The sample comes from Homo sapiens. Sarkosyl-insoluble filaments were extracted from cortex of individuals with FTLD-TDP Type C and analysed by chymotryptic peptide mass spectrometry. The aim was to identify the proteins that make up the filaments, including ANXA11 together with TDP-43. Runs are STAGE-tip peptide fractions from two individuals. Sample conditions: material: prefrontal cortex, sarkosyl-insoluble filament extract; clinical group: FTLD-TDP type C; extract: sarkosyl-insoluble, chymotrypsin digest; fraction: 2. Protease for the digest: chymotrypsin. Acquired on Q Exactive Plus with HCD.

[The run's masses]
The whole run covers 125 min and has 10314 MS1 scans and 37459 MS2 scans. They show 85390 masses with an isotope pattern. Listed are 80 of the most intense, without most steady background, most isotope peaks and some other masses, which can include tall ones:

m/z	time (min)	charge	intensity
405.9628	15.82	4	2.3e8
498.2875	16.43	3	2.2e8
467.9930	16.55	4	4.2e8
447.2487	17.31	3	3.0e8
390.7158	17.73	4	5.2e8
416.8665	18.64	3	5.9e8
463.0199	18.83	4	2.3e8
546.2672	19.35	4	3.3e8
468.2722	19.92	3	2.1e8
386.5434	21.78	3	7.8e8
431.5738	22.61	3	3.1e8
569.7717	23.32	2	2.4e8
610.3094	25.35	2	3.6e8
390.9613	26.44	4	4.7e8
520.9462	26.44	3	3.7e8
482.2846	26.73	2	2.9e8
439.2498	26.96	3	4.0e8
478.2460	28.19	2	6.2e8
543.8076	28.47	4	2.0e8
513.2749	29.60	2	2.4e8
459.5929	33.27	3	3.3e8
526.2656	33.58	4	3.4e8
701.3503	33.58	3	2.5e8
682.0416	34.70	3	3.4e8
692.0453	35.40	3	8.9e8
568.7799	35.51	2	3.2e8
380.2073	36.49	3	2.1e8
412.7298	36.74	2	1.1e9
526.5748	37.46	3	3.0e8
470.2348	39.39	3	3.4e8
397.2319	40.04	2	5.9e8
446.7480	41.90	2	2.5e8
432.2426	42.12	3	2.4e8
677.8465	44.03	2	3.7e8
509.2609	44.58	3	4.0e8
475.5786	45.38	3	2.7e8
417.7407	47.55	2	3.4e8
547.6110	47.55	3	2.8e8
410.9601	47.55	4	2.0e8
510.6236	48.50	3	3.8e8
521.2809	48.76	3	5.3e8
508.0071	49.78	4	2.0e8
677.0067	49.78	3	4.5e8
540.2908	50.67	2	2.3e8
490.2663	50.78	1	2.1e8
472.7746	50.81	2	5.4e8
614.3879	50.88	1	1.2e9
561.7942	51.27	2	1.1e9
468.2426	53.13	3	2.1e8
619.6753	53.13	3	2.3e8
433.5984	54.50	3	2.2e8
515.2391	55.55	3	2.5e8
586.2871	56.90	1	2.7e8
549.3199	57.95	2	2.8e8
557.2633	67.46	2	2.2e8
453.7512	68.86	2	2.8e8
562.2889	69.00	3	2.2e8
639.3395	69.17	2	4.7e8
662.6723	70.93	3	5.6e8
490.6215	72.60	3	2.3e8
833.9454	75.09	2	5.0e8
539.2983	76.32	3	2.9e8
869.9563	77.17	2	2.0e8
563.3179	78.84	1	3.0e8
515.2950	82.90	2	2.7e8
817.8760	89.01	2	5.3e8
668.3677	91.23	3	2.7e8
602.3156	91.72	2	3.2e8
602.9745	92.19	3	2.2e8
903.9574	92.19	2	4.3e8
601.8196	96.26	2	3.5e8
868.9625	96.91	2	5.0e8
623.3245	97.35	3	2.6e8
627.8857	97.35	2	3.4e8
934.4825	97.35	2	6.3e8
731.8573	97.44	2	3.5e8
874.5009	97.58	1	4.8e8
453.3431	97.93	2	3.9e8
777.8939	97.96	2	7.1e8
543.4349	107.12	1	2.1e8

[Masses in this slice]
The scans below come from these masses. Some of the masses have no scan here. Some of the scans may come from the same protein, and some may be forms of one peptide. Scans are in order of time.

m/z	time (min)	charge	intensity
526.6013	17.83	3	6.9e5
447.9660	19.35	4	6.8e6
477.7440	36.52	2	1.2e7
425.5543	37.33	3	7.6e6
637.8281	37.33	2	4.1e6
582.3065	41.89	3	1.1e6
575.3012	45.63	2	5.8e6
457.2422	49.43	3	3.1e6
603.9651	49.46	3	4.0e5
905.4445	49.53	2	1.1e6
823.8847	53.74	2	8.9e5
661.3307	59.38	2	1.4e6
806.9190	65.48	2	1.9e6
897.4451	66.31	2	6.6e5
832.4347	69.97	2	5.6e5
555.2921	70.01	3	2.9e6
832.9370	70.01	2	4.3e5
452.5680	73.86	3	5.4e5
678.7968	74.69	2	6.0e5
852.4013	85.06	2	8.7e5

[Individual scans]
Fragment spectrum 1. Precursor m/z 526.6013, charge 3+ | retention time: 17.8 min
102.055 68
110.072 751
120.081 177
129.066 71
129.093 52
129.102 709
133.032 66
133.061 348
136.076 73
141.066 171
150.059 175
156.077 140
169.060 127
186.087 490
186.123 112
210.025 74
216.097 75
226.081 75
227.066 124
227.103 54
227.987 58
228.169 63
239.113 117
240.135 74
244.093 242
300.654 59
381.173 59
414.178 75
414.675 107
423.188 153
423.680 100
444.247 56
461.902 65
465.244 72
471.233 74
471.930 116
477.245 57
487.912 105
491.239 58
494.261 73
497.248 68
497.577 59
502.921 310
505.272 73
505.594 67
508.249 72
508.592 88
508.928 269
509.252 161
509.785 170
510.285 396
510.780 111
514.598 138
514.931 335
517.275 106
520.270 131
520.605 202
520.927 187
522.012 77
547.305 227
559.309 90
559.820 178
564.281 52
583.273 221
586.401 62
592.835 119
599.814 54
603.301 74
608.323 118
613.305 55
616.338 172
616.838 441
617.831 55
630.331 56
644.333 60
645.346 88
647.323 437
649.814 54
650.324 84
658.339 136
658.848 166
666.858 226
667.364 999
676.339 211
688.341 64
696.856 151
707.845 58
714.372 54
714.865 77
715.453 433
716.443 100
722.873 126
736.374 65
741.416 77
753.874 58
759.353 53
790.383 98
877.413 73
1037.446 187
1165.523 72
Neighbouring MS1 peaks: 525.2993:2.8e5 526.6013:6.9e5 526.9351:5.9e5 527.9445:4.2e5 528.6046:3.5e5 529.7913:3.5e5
Proposed peptide: ANVKKC[Carbamidomethyl]SNEGRALM - 99%
Source protein: Syndetin (VPS50, Q96JG6)
Fragment ions:
102.055: imm E
150.059: y1
169.060: b2-NH3
186.087: b2
502.921: y13+++
520.605: precursor-H2O+++
520.927: precursor-NH3+++
547.305: y5
583.273: y10++
647.323: y11++
649.814: b12-NH3++
658.339: b12++
676.339: y6
688.341: y12-NH3++
696.856: y12++
714.865: b13++
753.874: y13++
790.383: y7
877.413: y8
1037.446: y9
1165.523: y10

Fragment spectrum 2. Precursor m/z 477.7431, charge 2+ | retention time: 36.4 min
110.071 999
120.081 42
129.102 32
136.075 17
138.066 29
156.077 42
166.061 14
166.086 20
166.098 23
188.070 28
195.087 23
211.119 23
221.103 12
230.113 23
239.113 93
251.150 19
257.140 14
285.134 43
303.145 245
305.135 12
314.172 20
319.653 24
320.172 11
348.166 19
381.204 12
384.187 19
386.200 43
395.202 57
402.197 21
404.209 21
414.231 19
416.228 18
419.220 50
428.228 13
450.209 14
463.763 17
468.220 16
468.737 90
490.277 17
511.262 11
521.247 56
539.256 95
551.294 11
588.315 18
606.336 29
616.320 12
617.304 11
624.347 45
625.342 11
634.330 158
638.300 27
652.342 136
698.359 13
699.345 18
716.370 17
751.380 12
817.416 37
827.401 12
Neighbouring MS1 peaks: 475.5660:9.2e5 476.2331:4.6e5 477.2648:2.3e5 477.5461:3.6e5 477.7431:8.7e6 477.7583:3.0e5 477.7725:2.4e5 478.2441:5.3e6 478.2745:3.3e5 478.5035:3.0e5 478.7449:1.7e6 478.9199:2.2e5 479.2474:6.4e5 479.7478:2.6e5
Proposed peptide: HTQTAIHF - 99%
Source protein: RNA 3'-terminal phosphate cyclase (RTCA, O00442)
Fragment ions:
110.071: imm H
120.081: imm F
166.086: y1
211.119: a2
221.103: b2-H2O
230.113: int(TQ)
239.113: b2
251.150: int(IH)
285.134: y2-H2O
303.145: y2
386.200: b7-H2O++
395.202: b7++
402.197: int(TQTA)
414.231: int(QTAI)
416.228: y3
450.209: b4-H2O
468.220: b4
468.737: precursor-H2O++
511.262: a5
521.247: b5-H2O
539.256: b5
588.315: y5
624.347: a6
634.330: b6-H2O
652.342: b6
698.359: y6-H2O
699.345: y6-NH3
716.370: y6
817.416: y7

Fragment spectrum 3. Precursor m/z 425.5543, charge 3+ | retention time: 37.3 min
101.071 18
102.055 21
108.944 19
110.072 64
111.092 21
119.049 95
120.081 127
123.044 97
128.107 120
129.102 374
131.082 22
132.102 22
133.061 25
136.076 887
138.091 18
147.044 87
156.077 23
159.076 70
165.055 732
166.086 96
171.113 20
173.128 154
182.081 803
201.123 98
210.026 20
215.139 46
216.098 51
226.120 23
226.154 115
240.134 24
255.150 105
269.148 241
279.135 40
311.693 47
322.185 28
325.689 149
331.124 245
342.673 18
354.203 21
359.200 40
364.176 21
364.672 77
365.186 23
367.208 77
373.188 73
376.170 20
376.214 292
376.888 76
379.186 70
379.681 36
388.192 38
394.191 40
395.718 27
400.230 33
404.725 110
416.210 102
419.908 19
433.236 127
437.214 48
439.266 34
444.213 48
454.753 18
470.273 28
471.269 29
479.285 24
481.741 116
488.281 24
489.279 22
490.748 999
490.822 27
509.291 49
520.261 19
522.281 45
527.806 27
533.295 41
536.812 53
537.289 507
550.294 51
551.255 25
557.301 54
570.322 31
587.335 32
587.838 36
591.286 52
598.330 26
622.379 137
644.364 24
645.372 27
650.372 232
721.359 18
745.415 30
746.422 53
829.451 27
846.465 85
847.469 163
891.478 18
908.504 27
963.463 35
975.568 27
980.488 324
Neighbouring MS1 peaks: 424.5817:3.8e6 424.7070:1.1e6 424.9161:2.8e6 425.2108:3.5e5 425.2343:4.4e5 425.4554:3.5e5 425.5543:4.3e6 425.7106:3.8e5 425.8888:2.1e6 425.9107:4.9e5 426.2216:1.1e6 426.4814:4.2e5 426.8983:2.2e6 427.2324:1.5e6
Proposed peptide: RVGSHITGGDIY - 99%
Source protein: V-type proton ATPase catalytic subunit A (ATP6V1A, P38606)
Fragment ions:
110.072: imm H
120.081: b2-NH3++
131.082: int(TG-CO)
136.076: imm Y
159.076: int(TG)
182.081: y1
215.139: int(IT)
216.098: int(TGG)
269.148: b5++
325.689: b6++
331.124: int(TGGD)
367.208: b7-H2O++
376.214: b7++
395.718: b8-H2O++
400.230: b4
404.725: b8++
433.236: b9++
490.748: b10++
509.291: a5
520.261: b5-NH3
537.289: b5
622.379: a6
650.372: b6
963.463: b10-NH3
980.488: b10

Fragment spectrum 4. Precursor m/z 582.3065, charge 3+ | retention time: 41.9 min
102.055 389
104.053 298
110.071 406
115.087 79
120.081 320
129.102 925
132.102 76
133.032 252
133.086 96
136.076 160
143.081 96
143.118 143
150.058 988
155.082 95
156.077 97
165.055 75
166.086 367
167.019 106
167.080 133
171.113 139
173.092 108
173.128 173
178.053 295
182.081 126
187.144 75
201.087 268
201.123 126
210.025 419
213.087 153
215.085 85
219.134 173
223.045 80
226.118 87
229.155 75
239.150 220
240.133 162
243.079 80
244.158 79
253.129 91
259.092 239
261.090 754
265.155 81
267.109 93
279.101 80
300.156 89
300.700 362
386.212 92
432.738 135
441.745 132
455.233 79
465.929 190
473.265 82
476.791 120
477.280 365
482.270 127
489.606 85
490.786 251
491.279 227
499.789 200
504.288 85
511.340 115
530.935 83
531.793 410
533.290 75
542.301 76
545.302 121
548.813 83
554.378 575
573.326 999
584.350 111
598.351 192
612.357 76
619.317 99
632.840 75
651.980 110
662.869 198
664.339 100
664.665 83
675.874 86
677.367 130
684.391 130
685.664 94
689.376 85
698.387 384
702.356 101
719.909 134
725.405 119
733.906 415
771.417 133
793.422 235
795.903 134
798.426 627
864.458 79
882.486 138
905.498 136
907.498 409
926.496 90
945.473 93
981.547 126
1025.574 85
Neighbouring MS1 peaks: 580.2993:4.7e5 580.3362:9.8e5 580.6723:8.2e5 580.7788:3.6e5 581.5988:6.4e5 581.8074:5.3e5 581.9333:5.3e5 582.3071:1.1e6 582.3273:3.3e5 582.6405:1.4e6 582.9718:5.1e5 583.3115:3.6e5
Proposed peptide: GKRGVNADKVGIEAAEM - 99%
Source protein: RNA 3'-terminal phosphate cyclase (RTCA, O00442)
Fragment ions:
102.055: imm E
104.053: imm M
150.058: y1
261.090: y2-H2O
279.101: y2
300.156: int(GIE)
504.288: b10-H2O++
533.290: b11-NH3++
598.351: b12++
612.357: b6
662.869: b13++
689.376: b14-H2O++
698.387: b14++
733.906: b15++
798.426: b8

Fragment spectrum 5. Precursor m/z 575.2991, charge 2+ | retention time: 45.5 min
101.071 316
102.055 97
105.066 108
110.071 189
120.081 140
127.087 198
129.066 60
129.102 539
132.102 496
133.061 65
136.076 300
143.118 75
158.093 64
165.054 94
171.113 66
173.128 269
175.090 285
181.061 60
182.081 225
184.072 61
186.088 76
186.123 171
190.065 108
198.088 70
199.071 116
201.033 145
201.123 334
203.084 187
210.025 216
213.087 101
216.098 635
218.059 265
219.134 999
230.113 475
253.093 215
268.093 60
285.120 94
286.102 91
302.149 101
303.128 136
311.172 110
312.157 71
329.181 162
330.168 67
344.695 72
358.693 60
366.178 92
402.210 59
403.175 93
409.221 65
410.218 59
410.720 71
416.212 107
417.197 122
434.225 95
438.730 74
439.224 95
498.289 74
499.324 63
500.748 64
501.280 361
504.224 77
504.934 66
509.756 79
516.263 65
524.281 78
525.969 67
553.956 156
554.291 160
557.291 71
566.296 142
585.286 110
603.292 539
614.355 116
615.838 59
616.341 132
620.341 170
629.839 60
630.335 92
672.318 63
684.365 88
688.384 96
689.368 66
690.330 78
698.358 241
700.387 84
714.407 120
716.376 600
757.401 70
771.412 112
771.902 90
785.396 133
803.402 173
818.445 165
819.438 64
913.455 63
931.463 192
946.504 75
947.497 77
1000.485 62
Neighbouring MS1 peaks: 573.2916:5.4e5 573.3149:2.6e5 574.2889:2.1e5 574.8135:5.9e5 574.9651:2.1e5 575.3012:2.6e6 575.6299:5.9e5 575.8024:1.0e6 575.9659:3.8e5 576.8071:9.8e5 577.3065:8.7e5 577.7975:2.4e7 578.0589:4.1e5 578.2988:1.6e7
Proposed peptide: GC[Carbamidomethyl]GKTVISQSL - 99%
Source protein: V-type proton ATPase catalytic subunit A (ATP6V1A, P38606)
Fragment ions:
101.071: imm Q
132.102: y1
190.065: a2
201.123: y2-H2O
218.059: b2
219.134: y2
285.120: int(SQS-H2O)
302.149: b6++
303.128: int(SQS)
329.181: y3-H2O
330.168: y3-NH3
358.693: b7++
402.210: b8++
403.175: b4
416.212: y4-H2O
417.197: y4-NH3
434.225: y4
500.748: b10-H2O++
504.224: b5
509.756: b10++
566.296: precursor-H2O++
585.286: b6-H2O
603.292: b6
688.384: a7
716.376: b7
785.396: b8-H2O
803.402: b8
913.455: b9-H2O
931.463: b9
1000.485: b10-H2O

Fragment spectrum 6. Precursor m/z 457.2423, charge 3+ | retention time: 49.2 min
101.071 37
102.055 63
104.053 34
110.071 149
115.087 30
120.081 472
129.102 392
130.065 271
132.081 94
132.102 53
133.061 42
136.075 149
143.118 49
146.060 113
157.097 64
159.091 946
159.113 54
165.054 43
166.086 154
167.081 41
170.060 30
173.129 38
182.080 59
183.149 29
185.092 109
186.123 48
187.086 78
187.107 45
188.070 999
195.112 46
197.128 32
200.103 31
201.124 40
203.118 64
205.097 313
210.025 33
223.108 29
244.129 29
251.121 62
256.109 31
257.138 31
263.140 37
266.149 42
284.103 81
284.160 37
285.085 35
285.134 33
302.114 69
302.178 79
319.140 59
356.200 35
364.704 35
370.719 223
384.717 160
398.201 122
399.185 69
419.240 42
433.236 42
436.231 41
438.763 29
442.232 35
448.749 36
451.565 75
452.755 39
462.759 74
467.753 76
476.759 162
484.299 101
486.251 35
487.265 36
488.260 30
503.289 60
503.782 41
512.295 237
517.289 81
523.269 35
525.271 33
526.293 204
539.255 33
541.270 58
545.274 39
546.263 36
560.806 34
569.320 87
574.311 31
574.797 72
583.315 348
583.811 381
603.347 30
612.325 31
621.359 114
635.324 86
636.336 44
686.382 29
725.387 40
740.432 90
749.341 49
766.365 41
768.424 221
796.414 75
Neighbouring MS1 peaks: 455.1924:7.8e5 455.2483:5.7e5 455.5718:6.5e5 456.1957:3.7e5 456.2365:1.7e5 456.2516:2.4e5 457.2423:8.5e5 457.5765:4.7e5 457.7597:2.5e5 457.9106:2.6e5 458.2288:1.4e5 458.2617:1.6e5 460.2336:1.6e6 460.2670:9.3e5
Proposed peptide: AQRKHFPSVNW - 99%
Source protein: V-type proton ATPase catalytic subunit A (ATP6V1A, P38606)
Fragment ions:
101.071: imm Q
110.071: imm H
120.081: imm F
159.091: imm W
187.086: y1-H2O
200.103: b2
205.097: y1
266.149: int(PSV-H2O)
284.160: int(PSV)
302.114: y2-NH3
302.178: b5-H2O++
319.140: y2
356.200: b3
384.717: b6++
398.201: int(PSVN)
451.565: precursor-NH3+++
467.753: b8-H2O++
476.759: b8++
484.299: b4
517.289: b9-H2O++
526.293: b9++
574.311: b10-H2O++
574.797: b10-NH3++
583.315: b10++
583.811: b10++ isotope
603.347: b5-H2O
621.359: b5
740.432: a6
768.424: b6

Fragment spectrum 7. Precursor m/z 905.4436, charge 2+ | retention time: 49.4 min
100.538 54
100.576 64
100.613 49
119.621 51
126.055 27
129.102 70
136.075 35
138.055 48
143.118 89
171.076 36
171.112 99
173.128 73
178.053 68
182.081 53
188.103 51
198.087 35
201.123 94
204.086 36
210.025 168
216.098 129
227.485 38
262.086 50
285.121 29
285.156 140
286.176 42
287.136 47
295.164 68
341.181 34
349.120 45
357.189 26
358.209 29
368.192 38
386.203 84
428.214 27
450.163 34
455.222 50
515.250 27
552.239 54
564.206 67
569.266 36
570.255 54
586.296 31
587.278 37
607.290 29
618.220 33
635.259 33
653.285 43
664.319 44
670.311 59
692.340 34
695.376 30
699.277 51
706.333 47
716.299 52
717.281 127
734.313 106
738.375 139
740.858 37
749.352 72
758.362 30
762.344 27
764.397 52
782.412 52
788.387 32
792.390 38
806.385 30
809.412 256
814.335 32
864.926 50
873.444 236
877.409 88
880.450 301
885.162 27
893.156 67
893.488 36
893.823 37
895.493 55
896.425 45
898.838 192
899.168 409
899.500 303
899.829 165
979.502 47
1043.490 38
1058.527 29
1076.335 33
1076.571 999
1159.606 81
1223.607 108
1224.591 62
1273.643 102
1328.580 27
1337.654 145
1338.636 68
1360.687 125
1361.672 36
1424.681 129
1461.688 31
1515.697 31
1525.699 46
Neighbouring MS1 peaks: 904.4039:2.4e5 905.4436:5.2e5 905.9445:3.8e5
Proposed peptide: VANTSNM[Oxidation]PVAAREASIY - 99%
Source protein: V-type proton ATPase catalytic subunit A (ATP6V1A, P38606)
Fragment ions:
136.075: imm Y
143.118: a2
171.112: b2
173.128: int(SI-CO)
182.081: y1
188.103: int(NT-CO)
198.087: int(NT-H2O)
201.123: int(SI)
216.098: int(NT)
262.086: int(NM[Oxidation])
285.156: b3
287.136: int(ANT)
295.164: y2
349.120: int(SNM[Oxidation])
357.189: int(ARE)
358.209: a4
368.192: b4-H2O
386.203: b4
450.163: int(TSNM[Oxidation])
455.222: b5-H2O
569.266: b6-H2O
570.255: b6-NH3
587.278: b6
670.311: b7-CH4SO
706.333: b14-NH3++
716.299: b7-H2O
717.281: b7-NH3
734.313: b7
738.375: y6
749.352: b15-H2O++
758.362: b15++
792.390: y7-NH3
806.385: b16-NH3++
809.412: y7
814.335: b8-NH3
873.444: precursor-CH4SO++
880.450: y8
1076.571: y10
1159.606: y11-CH4SO
1223.607: y11
1273.643: y12-CH4SO
1337.654: y12
1360.687: y13-CH4SO
1424.681: y13

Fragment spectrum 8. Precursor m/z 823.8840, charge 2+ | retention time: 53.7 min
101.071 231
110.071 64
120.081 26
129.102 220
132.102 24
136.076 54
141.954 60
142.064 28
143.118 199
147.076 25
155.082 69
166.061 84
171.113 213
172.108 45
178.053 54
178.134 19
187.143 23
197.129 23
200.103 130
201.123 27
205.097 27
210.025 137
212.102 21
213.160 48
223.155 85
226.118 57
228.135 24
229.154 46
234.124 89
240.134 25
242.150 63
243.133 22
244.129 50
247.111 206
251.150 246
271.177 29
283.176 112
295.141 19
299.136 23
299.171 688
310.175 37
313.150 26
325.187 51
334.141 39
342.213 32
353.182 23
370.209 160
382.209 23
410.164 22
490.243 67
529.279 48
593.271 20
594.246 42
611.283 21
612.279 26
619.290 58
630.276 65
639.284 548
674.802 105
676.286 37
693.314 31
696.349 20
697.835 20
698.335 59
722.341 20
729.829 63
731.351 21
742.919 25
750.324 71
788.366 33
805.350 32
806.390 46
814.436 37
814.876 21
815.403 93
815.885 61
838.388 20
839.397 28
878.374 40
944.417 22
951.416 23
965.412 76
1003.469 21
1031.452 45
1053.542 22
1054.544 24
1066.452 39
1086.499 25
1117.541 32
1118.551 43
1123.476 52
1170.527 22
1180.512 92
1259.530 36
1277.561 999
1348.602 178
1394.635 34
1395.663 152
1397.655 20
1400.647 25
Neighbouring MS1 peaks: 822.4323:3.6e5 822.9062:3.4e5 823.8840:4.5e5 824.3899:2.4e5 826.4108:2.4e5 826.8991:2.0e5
Proposed peptide: GIQAPGGTSQMERSPM - 99%
Source protein: Synaptopodin (SYNPO, Q8N3V7)
Fragment ions:
101.071: imm Q
143.118: a2
155.082: int(PG)
171.113: b2
172.108: int(QA-CO)
200.103: int(QA)
212.102: int(PGG)
226.118: int(APG)
242.150: int(IQ)
247.111: y2
271.177: a3
299.171: b3
313.150: int(PGGT)
334.141: y3
342.213: a4
353.182: b4-NH3
370.209: b4
490.243: y4
619.290: y5
630.276: y12-H2O++
639.284: y12++
674.802: y13++
729.829: y14-H2O++
750.324: y6
814.876: precursor-H2O++
878.374: y7
965.412: y8
1066.452: y9
1123.476: y10
1180.512: y11
1259.530: y12-H2O
1277.561: y12
1348.602: y13
1400.647: b14

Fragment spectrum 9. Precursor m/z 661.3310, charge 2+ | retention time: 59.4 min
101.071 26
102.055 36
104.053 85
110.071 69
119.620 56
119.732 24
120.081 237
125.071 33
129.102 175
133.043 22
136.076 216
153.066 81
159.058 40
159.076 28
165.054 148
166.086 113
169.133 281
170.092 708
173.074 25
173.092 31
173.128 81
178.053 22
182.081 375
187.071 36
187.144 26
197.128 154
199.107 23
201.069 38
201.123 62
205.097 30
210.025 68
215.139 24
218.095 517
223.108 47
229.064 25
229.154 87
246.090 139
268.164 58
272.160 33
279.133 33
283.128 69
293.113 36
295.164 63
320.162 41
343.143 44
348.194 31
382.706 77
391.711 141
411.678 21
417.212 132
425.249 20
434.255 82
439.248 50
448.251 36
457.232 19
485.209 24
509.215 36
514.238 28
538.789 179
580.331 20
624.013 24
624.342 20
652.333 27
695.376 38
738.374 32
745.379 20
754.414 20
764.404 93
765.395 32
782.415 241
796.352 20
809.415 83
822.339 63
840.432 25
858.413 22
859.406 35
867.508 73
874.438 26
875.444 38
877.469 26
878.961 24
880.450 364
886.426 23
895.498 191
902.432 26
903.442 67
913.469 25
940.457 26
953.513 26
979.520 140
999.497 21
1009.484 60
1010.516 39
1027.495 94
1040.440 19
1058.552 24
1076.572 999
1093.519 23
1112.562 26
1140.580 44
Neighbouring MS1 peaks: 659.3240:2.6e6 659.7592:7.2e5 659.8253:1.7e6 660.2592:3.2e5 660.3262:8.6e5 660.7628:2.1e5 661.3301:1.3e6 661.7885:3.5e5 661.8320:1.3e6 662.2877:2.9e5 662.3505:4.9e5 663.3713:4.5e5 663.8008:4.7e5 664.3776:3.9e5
Against scan 7, the neutral mass is about 488.23 Da lighter. The peaks in common include scan 7's y1, y2, y6, y7, y8 and y10. Moved by the same mass: scan 7's b7 to 246.090 (b2 here).
Proposed peptide: NMPVAAREASIY - 99%
Source protein: V-type proton ATPase catalytic subunit A (ATP6V1A, P38606)
Fragment ions:
102.055: imm E
104.053: imm M
136.076: imm Y
159.076: int(AS)
169.133: int(PV-CO)
173.128: int(SI-CO)
182.081: y1
197.128: int(PV)
201.123: int(SI)
218.095: a2
229.064: b2-NH3
246.090: b2
268.164: int(PVA)
272.160: int(ASI)
295.164: y2
343.143: b3
538.789: y10++
624.342: int(PVAARE)
738.374: y6
809.415: y7
880.450: y8
940.457: b9
979.520: y9
999.497: a10
1009.484: b10-H2O
1027.495: b10
1058.552: y10-H2O
1076.572: y10
1140.580: b11

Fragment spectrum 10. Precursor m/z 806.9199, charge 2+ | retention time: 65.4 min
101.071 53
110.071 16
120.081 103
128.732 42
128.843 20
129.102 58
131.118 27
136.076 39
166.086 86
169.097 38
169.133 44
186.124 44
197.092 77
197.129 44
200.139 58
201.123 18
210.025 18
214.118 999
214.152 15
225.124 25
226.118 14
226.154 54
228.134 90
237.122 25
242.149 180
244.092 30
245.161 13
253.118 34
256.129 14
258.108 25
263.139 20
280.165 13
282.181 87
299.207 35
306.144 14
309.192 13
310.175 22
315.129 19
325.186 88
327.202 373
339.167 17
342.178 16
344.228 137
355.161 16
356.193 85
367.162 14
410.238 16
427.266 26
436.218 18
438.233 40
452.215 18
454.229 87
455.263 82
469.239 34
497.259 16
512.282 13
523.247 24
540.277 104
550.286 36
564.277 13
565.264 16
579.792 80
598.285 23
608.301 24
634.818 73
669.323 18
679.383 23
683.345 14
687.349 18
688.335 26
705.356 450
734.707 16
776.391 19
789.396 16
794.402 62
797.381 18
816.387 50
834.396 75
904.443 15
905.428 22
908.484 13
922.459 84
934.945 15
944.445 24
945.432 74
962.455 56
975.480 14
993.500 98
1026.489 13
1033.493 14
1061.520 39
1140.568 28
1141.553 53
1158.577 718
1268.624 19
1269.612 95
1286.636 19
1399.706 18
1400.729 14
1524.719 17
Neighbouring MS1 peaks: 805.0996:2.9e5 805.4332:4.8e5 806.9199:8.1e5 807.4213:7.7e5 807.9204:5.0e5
Proposed peptide: VNIQPVQEPKDQAF - 99%
Source protein: RNA 3'-terminal phosphate cyclase (RTCA, O00442)
Fragment ions:
101.071: imm Q
120.081: imm F
166.086: y1
169.133: int(PV-CO)
186.124: a2
197.092: b2-NH3
197.129: int(PV)
200.139: int(NI-CO)
214.118: b2
226.118: int(QP)
226.154: int(PK)
228.134: int(NI)
237.122: y2
242.149: int(IQ)
244.092: int(DQ)
258.108: int(QE)
299.207: a3
309.192: b3-H2O
310.175: b3-NH3
315.129: int(DQA)
325.186: int(QPV)
327.202: b3
355.161: int(QEP)
356.193: int(NIQ)
427.266: a4
438.233: b4-NH3
454.229: int(PVQE)
455.263: b4
469.239: int(PKDQ)
540.277: int(PKDQA)
579.792: y10++
608.301: y5
634.818: y11-H2O++
687.349: y6-H2O
688.335: y6-NH3
705.356: y6
816.387: y7-H2O
834.396: y7
908.484: b8
944.445: y8-H2O
945.432: y8-NH3
962.455: y8
1061.520: y9
1140.568: y10-H2O
1141.553: y10-NH3
1158.577: y10
1268.624: y11-H2O
1269.612: y11-NH3
1286.636: y11
1399.706: y12

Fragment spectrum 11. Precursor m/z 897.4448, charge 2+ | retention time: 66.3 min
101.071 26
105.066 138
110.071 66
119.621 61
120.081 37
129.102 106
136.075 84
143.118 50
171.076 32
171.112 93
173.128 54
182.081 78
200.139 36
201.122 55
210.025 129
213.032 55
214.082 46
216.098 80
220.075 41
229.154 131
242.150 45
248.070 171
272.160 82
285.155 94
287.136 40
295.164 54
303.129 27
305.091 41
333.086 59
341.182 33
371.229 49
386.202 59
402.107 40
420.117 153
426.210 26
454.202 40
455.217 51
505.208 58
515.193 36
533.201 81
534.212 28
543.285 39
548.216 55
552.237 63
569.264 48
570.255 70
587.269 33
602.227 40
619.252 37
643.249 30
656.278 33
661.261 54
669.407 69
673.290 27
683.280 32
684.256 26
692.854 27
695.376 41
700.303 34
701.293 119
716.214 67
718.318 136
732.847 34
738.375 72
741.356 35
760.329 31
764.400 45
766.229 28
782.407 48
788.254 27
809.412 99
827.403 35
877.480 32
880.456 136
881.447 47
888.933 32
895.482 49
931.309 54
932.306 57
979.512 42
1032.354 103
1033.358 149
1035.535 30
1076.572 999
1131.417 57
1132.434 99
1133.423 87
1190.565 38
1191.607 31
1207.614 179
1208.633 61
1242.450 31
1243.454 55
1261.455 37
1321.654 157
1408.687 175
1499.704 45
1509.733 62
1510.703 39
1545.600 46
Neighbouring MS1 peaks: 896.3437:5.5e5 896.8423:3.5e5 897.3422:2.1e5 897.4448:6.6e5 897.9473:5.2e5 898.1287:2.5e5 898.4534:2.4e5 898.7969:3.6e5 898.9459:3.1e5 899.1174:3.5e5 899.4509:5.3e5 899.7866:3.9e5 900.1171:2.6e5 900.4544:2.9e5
Against scan 7, the neutral mass is about 16.00 Da lighter. The peaks in common include that scan's b3, b4, y1, y2, y6, y7, y8 and y10. Shifted by that mass: that scan's b7 to 718.318, y11 to 1207.614, y12 to 1321.654, y13 to 1408.687.
Proposed peptide: VANTSNMPVAAREASIY - 99%
Source protein: V-type proton ATPase catalytic subunit A (ATP6V1A, P38606)
Fragment ions:
136.075: imm Y
143.118: a2
171.112: b2
173.128: int(SI-CO)
182.081: y1
201.122: int(SI)
216.098: int(NT)
242.150: int(VAA)
272.160: int(ASI)
285.155: b3
287.136: int(ANT)
295.164: y2
303.129: int(NTS)
386.202: b4
569.264: b6-H2O
570.255: b6-NH3
700.303: b7-H2O
701.293: b7-NH3
718.318: b7
738.375: y6
741.356: b15-H2O++
809.412: y7
880.456: y8
888.933: precursor-NH3++
979.512: y9
1076.572: y10
1207.614: y11
1321.654: y12
1408.687: y13
1509.733: y14

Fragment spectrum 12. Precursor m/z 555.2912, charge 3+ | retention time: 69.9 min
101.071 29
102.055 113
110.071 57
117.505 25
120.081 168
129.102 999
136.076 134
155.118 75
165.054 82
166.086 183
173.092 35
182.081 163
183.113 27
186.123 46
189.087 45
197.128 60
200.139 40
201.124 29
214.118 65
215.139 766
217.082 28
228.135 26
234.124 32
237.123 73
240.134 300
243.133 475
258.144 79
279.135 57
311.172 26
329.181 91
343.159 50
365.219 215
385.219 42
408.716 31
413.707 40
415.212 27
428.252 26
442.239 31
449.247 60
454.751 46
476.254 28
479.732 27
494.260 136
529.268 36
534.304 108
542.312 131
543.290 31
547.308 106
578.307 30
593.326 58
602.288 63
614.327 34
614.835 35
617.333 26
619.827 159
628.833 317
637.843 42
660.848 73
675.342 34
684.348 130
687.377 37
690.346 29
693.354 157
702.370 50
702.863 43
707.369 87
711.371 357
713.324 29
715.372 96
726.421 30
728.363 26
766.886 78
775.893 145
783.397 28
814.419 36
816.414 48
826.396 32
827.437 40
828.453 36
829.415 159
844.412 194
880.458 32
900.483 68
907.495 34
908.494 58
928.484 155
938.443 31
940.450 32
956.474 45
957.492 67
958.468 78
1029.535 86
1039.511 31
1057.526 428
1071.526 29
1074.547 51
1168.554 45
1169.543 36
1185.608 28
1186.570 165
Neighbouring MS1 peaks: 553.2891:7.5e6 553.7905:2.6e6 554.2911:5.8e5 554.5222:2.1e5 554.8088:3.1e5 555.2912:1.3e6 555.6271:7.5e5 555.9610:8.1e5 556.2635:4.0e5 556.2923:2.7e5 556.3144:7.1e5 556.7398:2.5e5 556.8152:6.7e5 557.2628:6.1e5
Proposed peptide: IETSARDAINVEKAF - 99%
Source protein: Ras-related protein Rab-39B (RAB39B, Q96DA2)
Fragment ions:
102.055: imm E
120.081: imm F
166.086: y1
183.113: y3++
215.139: a2
237.123: y2
243.133: b2
311.172: int(EKA-H2O)
329.181: int(EKA)
343.159: int(NVE)
365.219: y3
413.707: b8-H2O++
428.252: int(VEKA)
476.254: y4-H2O
494.260: y4
593.326: y5
617.333: y11++
660.848: y12++
690.346: y6-NH3
702.370: y13-H2O++
702.863: y13-NH3++
707.369: y6
711.371: y13++
766.886: y14-H2O++
775.893: y14++
816.414: a8
826.396: b8-H2O
844.412: b8
957.492: b9

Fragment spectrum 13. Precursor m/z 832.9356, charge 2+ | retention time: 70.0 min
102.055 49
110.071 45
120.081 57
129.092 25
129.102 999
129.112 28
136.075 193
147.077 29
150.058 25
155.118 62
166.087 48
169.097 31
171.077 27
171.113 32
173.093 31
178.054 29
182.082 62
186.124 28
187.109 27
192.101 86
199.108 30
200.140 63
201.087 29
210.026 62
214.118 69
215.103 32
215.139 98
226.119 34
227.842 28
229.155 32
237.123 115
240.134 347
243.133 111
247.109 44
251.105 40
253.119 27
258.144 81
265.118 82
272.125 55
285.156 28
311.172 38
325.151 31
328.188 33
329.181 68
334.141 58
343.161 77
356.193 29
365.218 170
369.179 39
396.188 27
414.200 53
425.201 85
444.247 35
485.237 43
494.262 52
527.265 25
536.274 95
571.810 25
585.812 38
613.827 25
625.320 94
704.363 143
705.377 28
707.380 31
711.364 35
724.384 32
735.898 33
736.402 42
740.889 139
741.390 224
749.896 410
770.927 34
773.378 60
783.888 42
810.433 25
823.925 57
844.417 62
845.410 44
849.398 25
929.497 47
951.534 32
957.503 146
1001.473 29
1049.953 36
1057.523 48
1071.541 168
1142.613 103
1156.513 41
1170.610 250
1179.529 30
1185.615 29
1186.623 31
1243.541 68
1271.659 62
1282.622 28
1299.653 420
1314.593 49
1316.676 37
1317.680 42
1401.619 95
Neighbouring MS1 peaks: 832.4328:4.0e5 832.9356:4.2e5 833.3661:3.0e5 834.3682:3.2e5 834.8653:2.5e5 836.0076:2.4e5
Proposed peptide: IETSARDAINVEKAF at M+1 - 99%
Source protein: Ras-related protein Rab-39B (RAB39B, Q96DA2)
Fragment ions:
102.055: imm E
120.081: imm F
129.112: imm R
166.087: y1
215.139: a2
237.123: y2
243.133: b2
311.172: int(EKA-H2O)
325.151: int(NVE-H2O)
329.181: int(EKA)
343.161: int(NVE)
365.218: y3
414.200: b8-NH3++
494.262: y4
527.265: b10-H2O++
536.274: b10++
585.812: b11++
705.377: b13-H2O++
707.380: y6
711.364: y13++
740.889: b14-H2O++
741.390: b14-NH3++
749.896: b14++
773.378: b7
823.925: precursor-NH3++
844.417: b8
957.503: b9
1071.541: b10
1142.613: a11
1170.610: b11
1271.659: a12
1282.622: b12-NH3
1299.653: b12

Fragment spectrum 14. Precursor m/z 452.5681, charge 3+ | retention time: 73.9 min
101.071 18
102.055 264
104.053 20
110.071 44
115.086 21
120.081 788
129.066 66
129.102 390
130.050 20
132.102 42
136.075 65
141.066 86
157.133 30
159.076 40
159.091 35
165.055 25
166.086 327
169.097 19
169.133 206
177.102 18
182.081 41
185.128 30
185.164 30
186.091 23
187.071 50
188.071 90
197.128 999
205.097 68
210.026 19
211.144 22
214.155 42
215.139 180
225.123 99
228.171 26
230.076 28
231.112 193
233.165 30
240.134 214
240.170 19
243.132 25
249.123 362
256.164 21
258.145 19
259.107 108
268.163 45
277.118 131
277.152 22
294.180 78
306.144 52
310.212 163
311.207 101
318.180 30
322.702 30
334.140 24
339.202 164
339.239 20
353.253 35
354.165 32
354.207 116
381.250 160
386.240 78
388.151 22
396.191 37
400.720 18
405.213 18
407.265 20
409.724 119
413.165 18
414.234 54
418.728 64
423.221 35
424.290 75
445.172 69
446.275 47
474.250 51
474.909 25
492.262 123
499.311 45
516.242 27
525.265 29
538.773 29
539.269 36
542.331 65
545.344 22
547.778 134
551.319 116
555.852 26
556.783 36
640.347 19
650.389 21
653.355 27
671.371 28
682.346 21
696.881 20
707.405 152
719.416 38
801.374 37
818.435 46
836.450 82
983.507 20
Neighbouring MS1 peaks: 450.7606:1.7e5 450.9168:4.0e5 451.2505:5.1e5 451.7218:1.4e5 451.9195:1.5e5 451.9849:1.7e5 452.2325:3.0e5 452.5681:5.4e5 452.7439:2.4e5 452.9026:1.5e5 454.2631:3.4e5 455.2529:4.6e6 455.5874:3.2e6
Proposed peptide: ELEFEGVKEKF at M+1 - 99%
Source protein: V-type proton ATPase catalytic subunit A (ATP6V1A, P38606)
Fragment ions:
102.055: a1
120.081: imm F
166.086: y1
215.139: a2
225.123: b2-H2O
243.132: b2
277.152: y2-NH3
294.180: y2
334.140: int(FEG)
354.165: b3-H2O
354.207: y6++
386.240: int(KEK)
405.213: y3-H2O
409.724: y7-H2O++
414.234: int(EGVK)
418.728: y7++
423.221: y3
492.262: y8++
547.778: y9-H2O++
551.319: y4
556.783: y9++
650.389: y5
707.405: y6
818.435: y7-H2O
836.450: y7
983.507: y8

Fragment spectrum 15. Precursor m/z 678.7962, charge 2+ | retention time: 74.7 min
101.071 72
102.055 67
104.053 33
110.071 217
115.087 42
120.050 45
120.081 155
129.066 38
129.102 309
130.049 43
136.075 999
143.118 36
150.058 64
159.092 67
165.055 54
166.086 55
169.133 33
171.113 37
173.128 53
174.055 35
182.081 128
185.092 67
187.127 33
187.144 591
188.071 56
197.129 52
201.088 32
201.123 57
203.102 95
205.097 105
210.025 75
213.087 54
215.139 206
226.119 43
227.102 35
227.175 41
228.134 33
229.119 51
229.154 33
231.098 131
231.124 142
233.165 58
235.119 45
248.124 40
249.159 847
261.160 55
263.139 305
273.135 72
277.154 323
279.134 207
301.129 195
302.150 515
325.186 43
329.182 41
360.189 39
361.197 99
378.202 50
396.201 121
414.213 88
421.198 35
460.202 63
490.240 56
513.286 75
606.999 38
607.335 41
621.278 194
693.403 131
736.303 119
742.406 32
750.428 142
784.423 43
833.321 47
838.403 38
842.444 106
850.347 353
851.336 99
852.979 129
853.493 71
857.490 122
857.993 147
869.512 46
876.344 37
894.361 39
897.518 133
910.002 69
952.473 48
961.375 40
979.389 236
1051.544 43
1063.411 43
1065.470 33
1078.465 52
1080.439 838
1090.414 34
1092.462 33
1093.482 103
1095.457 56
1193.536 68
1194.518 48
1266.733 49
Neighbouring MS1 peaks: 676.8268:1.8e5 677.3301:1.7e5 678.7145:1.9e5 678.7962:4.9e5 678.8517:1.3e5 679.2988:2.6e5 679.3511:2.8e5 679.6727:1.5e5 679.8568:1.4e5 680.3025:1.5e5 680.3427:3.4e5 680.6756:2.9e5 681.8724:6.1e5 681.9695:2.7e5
Proposed peptide: YLTENDMERW - 99%
Source protein: Syndetin (VPS50, Q96JG6)
Fragment ions:
102.055: imm E
104.053: imm M
136.075: imm Y
159.092: imm W
205.097: y1
249.159: a2
277.154: b2
360.189: b3-H2O
361.197: y2
378.202: b3
490.240: y3
833.321: y6-NH3
850.347: y6
961.375: y7-H2O
979.389: y7
1063.411: y8-NH3
1080.439: y8

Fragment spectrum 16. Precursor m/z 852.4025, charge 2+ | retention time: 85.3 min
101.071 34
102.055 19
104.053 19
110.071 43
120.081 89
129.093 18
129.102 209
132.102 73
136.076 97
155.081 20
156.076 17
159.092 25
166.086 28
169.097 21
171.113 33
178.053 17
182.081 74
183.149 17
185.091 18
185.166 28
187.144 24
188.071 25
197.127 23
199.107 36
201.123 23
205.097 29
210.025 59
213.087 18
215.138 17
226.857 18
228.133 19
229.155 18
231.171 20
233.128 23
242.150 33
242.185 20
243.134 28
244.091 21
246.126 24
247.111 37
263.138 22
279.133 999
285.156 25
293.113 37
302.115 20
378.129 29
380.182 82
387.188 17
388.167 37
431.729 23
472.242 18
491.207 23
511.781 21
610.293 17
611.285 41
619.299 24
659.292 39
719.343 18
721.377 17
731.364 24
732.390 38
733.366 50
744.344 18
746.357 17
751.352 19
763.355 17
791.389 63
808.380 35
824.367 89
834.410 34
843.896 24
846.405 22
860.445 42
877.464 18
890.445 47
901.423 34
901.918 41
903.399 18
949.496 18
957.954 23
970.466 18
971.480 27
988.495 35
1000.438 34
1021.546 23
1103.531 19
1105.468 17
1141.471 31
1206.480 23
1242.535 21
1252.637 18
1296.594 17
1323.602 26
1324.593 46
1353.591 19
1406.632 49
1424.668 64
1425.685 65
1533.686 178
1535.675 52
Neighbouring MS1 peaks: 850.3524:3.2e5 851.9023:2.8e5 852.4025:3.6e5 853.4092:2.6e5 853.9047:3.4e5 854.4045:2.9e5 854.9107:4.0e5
Proposed peptide: IKDDFLQQN[Deamidated]GYTPY at M+1 - 90%
Source protein: V-type proton ATPase catalytic subunit A (ATP6V1A, P38606)
Fragment ions:
101.071: imm Q
120.081: imm F
136.076: imm Y
182.081: y1
242.185: b2
279.133: y2
378.129: int(DDF)
380.182: y3
472.242: b4
619.299: b5
732.390: b6
860.445: b7
971.480: b8-NH3
988.495: b8
1103.531: b9
1323.602: b11
1406.632: b12-H2O
1424.668: b12

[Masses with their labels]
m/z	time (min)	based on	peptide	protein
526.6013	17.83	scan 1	ANVKKC[Carbamidomethyl]SNEGRALM	VPS50
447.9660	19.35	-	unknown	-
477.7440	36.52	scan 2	HTQTAIHF	RTCA
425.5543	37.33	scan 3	RVGSHITGGDIY	ATP6V1A
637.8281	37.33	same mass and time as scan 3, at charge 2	RVGSHITGGDIY	ATP6V1A
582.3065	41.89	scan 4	GKRGVNADKVGIEAAEM	RTCA
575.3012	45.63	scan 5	GC[Carbamidomethyl]GKTVISQSL	ATP6V1A
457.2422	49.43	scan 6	AQRKHFPSVNW	ATP6V1A
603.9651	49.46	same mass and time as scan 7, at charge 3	VANTSNM[Oxidation]PVAAREASIY	ATP6V1A
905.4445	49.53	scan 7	VANTSNM[Oxidation]PVAAREASIY	ATP6V1A
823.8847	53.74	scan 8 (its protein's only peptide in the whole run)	GIQAPGGTSQMERSPM	SYNPO (rests on one peptide)
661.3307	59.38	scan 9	NMPVAAREASIY	ATP6V1A
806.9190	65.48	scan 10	VNIQPVQEPKDQAF	RTCA
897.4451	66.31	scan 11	VANTSNMPVAAREASIY	ATP6V1A
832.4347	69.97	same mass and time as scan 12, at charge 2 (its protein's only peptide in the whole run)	IETSARDAINVEKAF	RAB39B (rests on one peptide)
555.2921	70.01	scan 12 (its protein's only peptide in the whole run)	IETSARDAINVEKAF	RAB39B (rests on one peptide)
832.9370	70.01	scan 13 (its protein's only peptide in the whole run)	IETSARDAINVEKAF at M+1	RAB39B (rests on one peptide)
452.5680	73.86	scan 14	ELEFEGVKEKF at M+1	ATP6V1A
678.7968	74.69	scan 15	YLTENDMERW	VPS50
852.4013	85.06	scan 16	IKDDFLQQN[Deamidated]GYTPY at M+1	ATP6V1A

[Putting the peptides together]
- Scans 1 and 15: 2 peptides of Syndetin (VPS50, Q96JG6). These scans cover residues 864-877 and 911-920 of its 964 residues.
- Scans 2, 4 and 10: 3 peptides of RNA 3'-terminal phosphate cyclase (RTCA, O00442). These scans cover residues 227-240, 264-280 and 320-327 of its 366 residues.
- Scans 3, 5, 6, 7, 9, 11, 14 and 16: 7 peptides of V-type proton ATPase catalytic subunit A (ATP6V1A, P38606). These scans cover residues 142-153, 193-203, 253-263, 312-328, 440-450 and 515-528 of its 617 residues.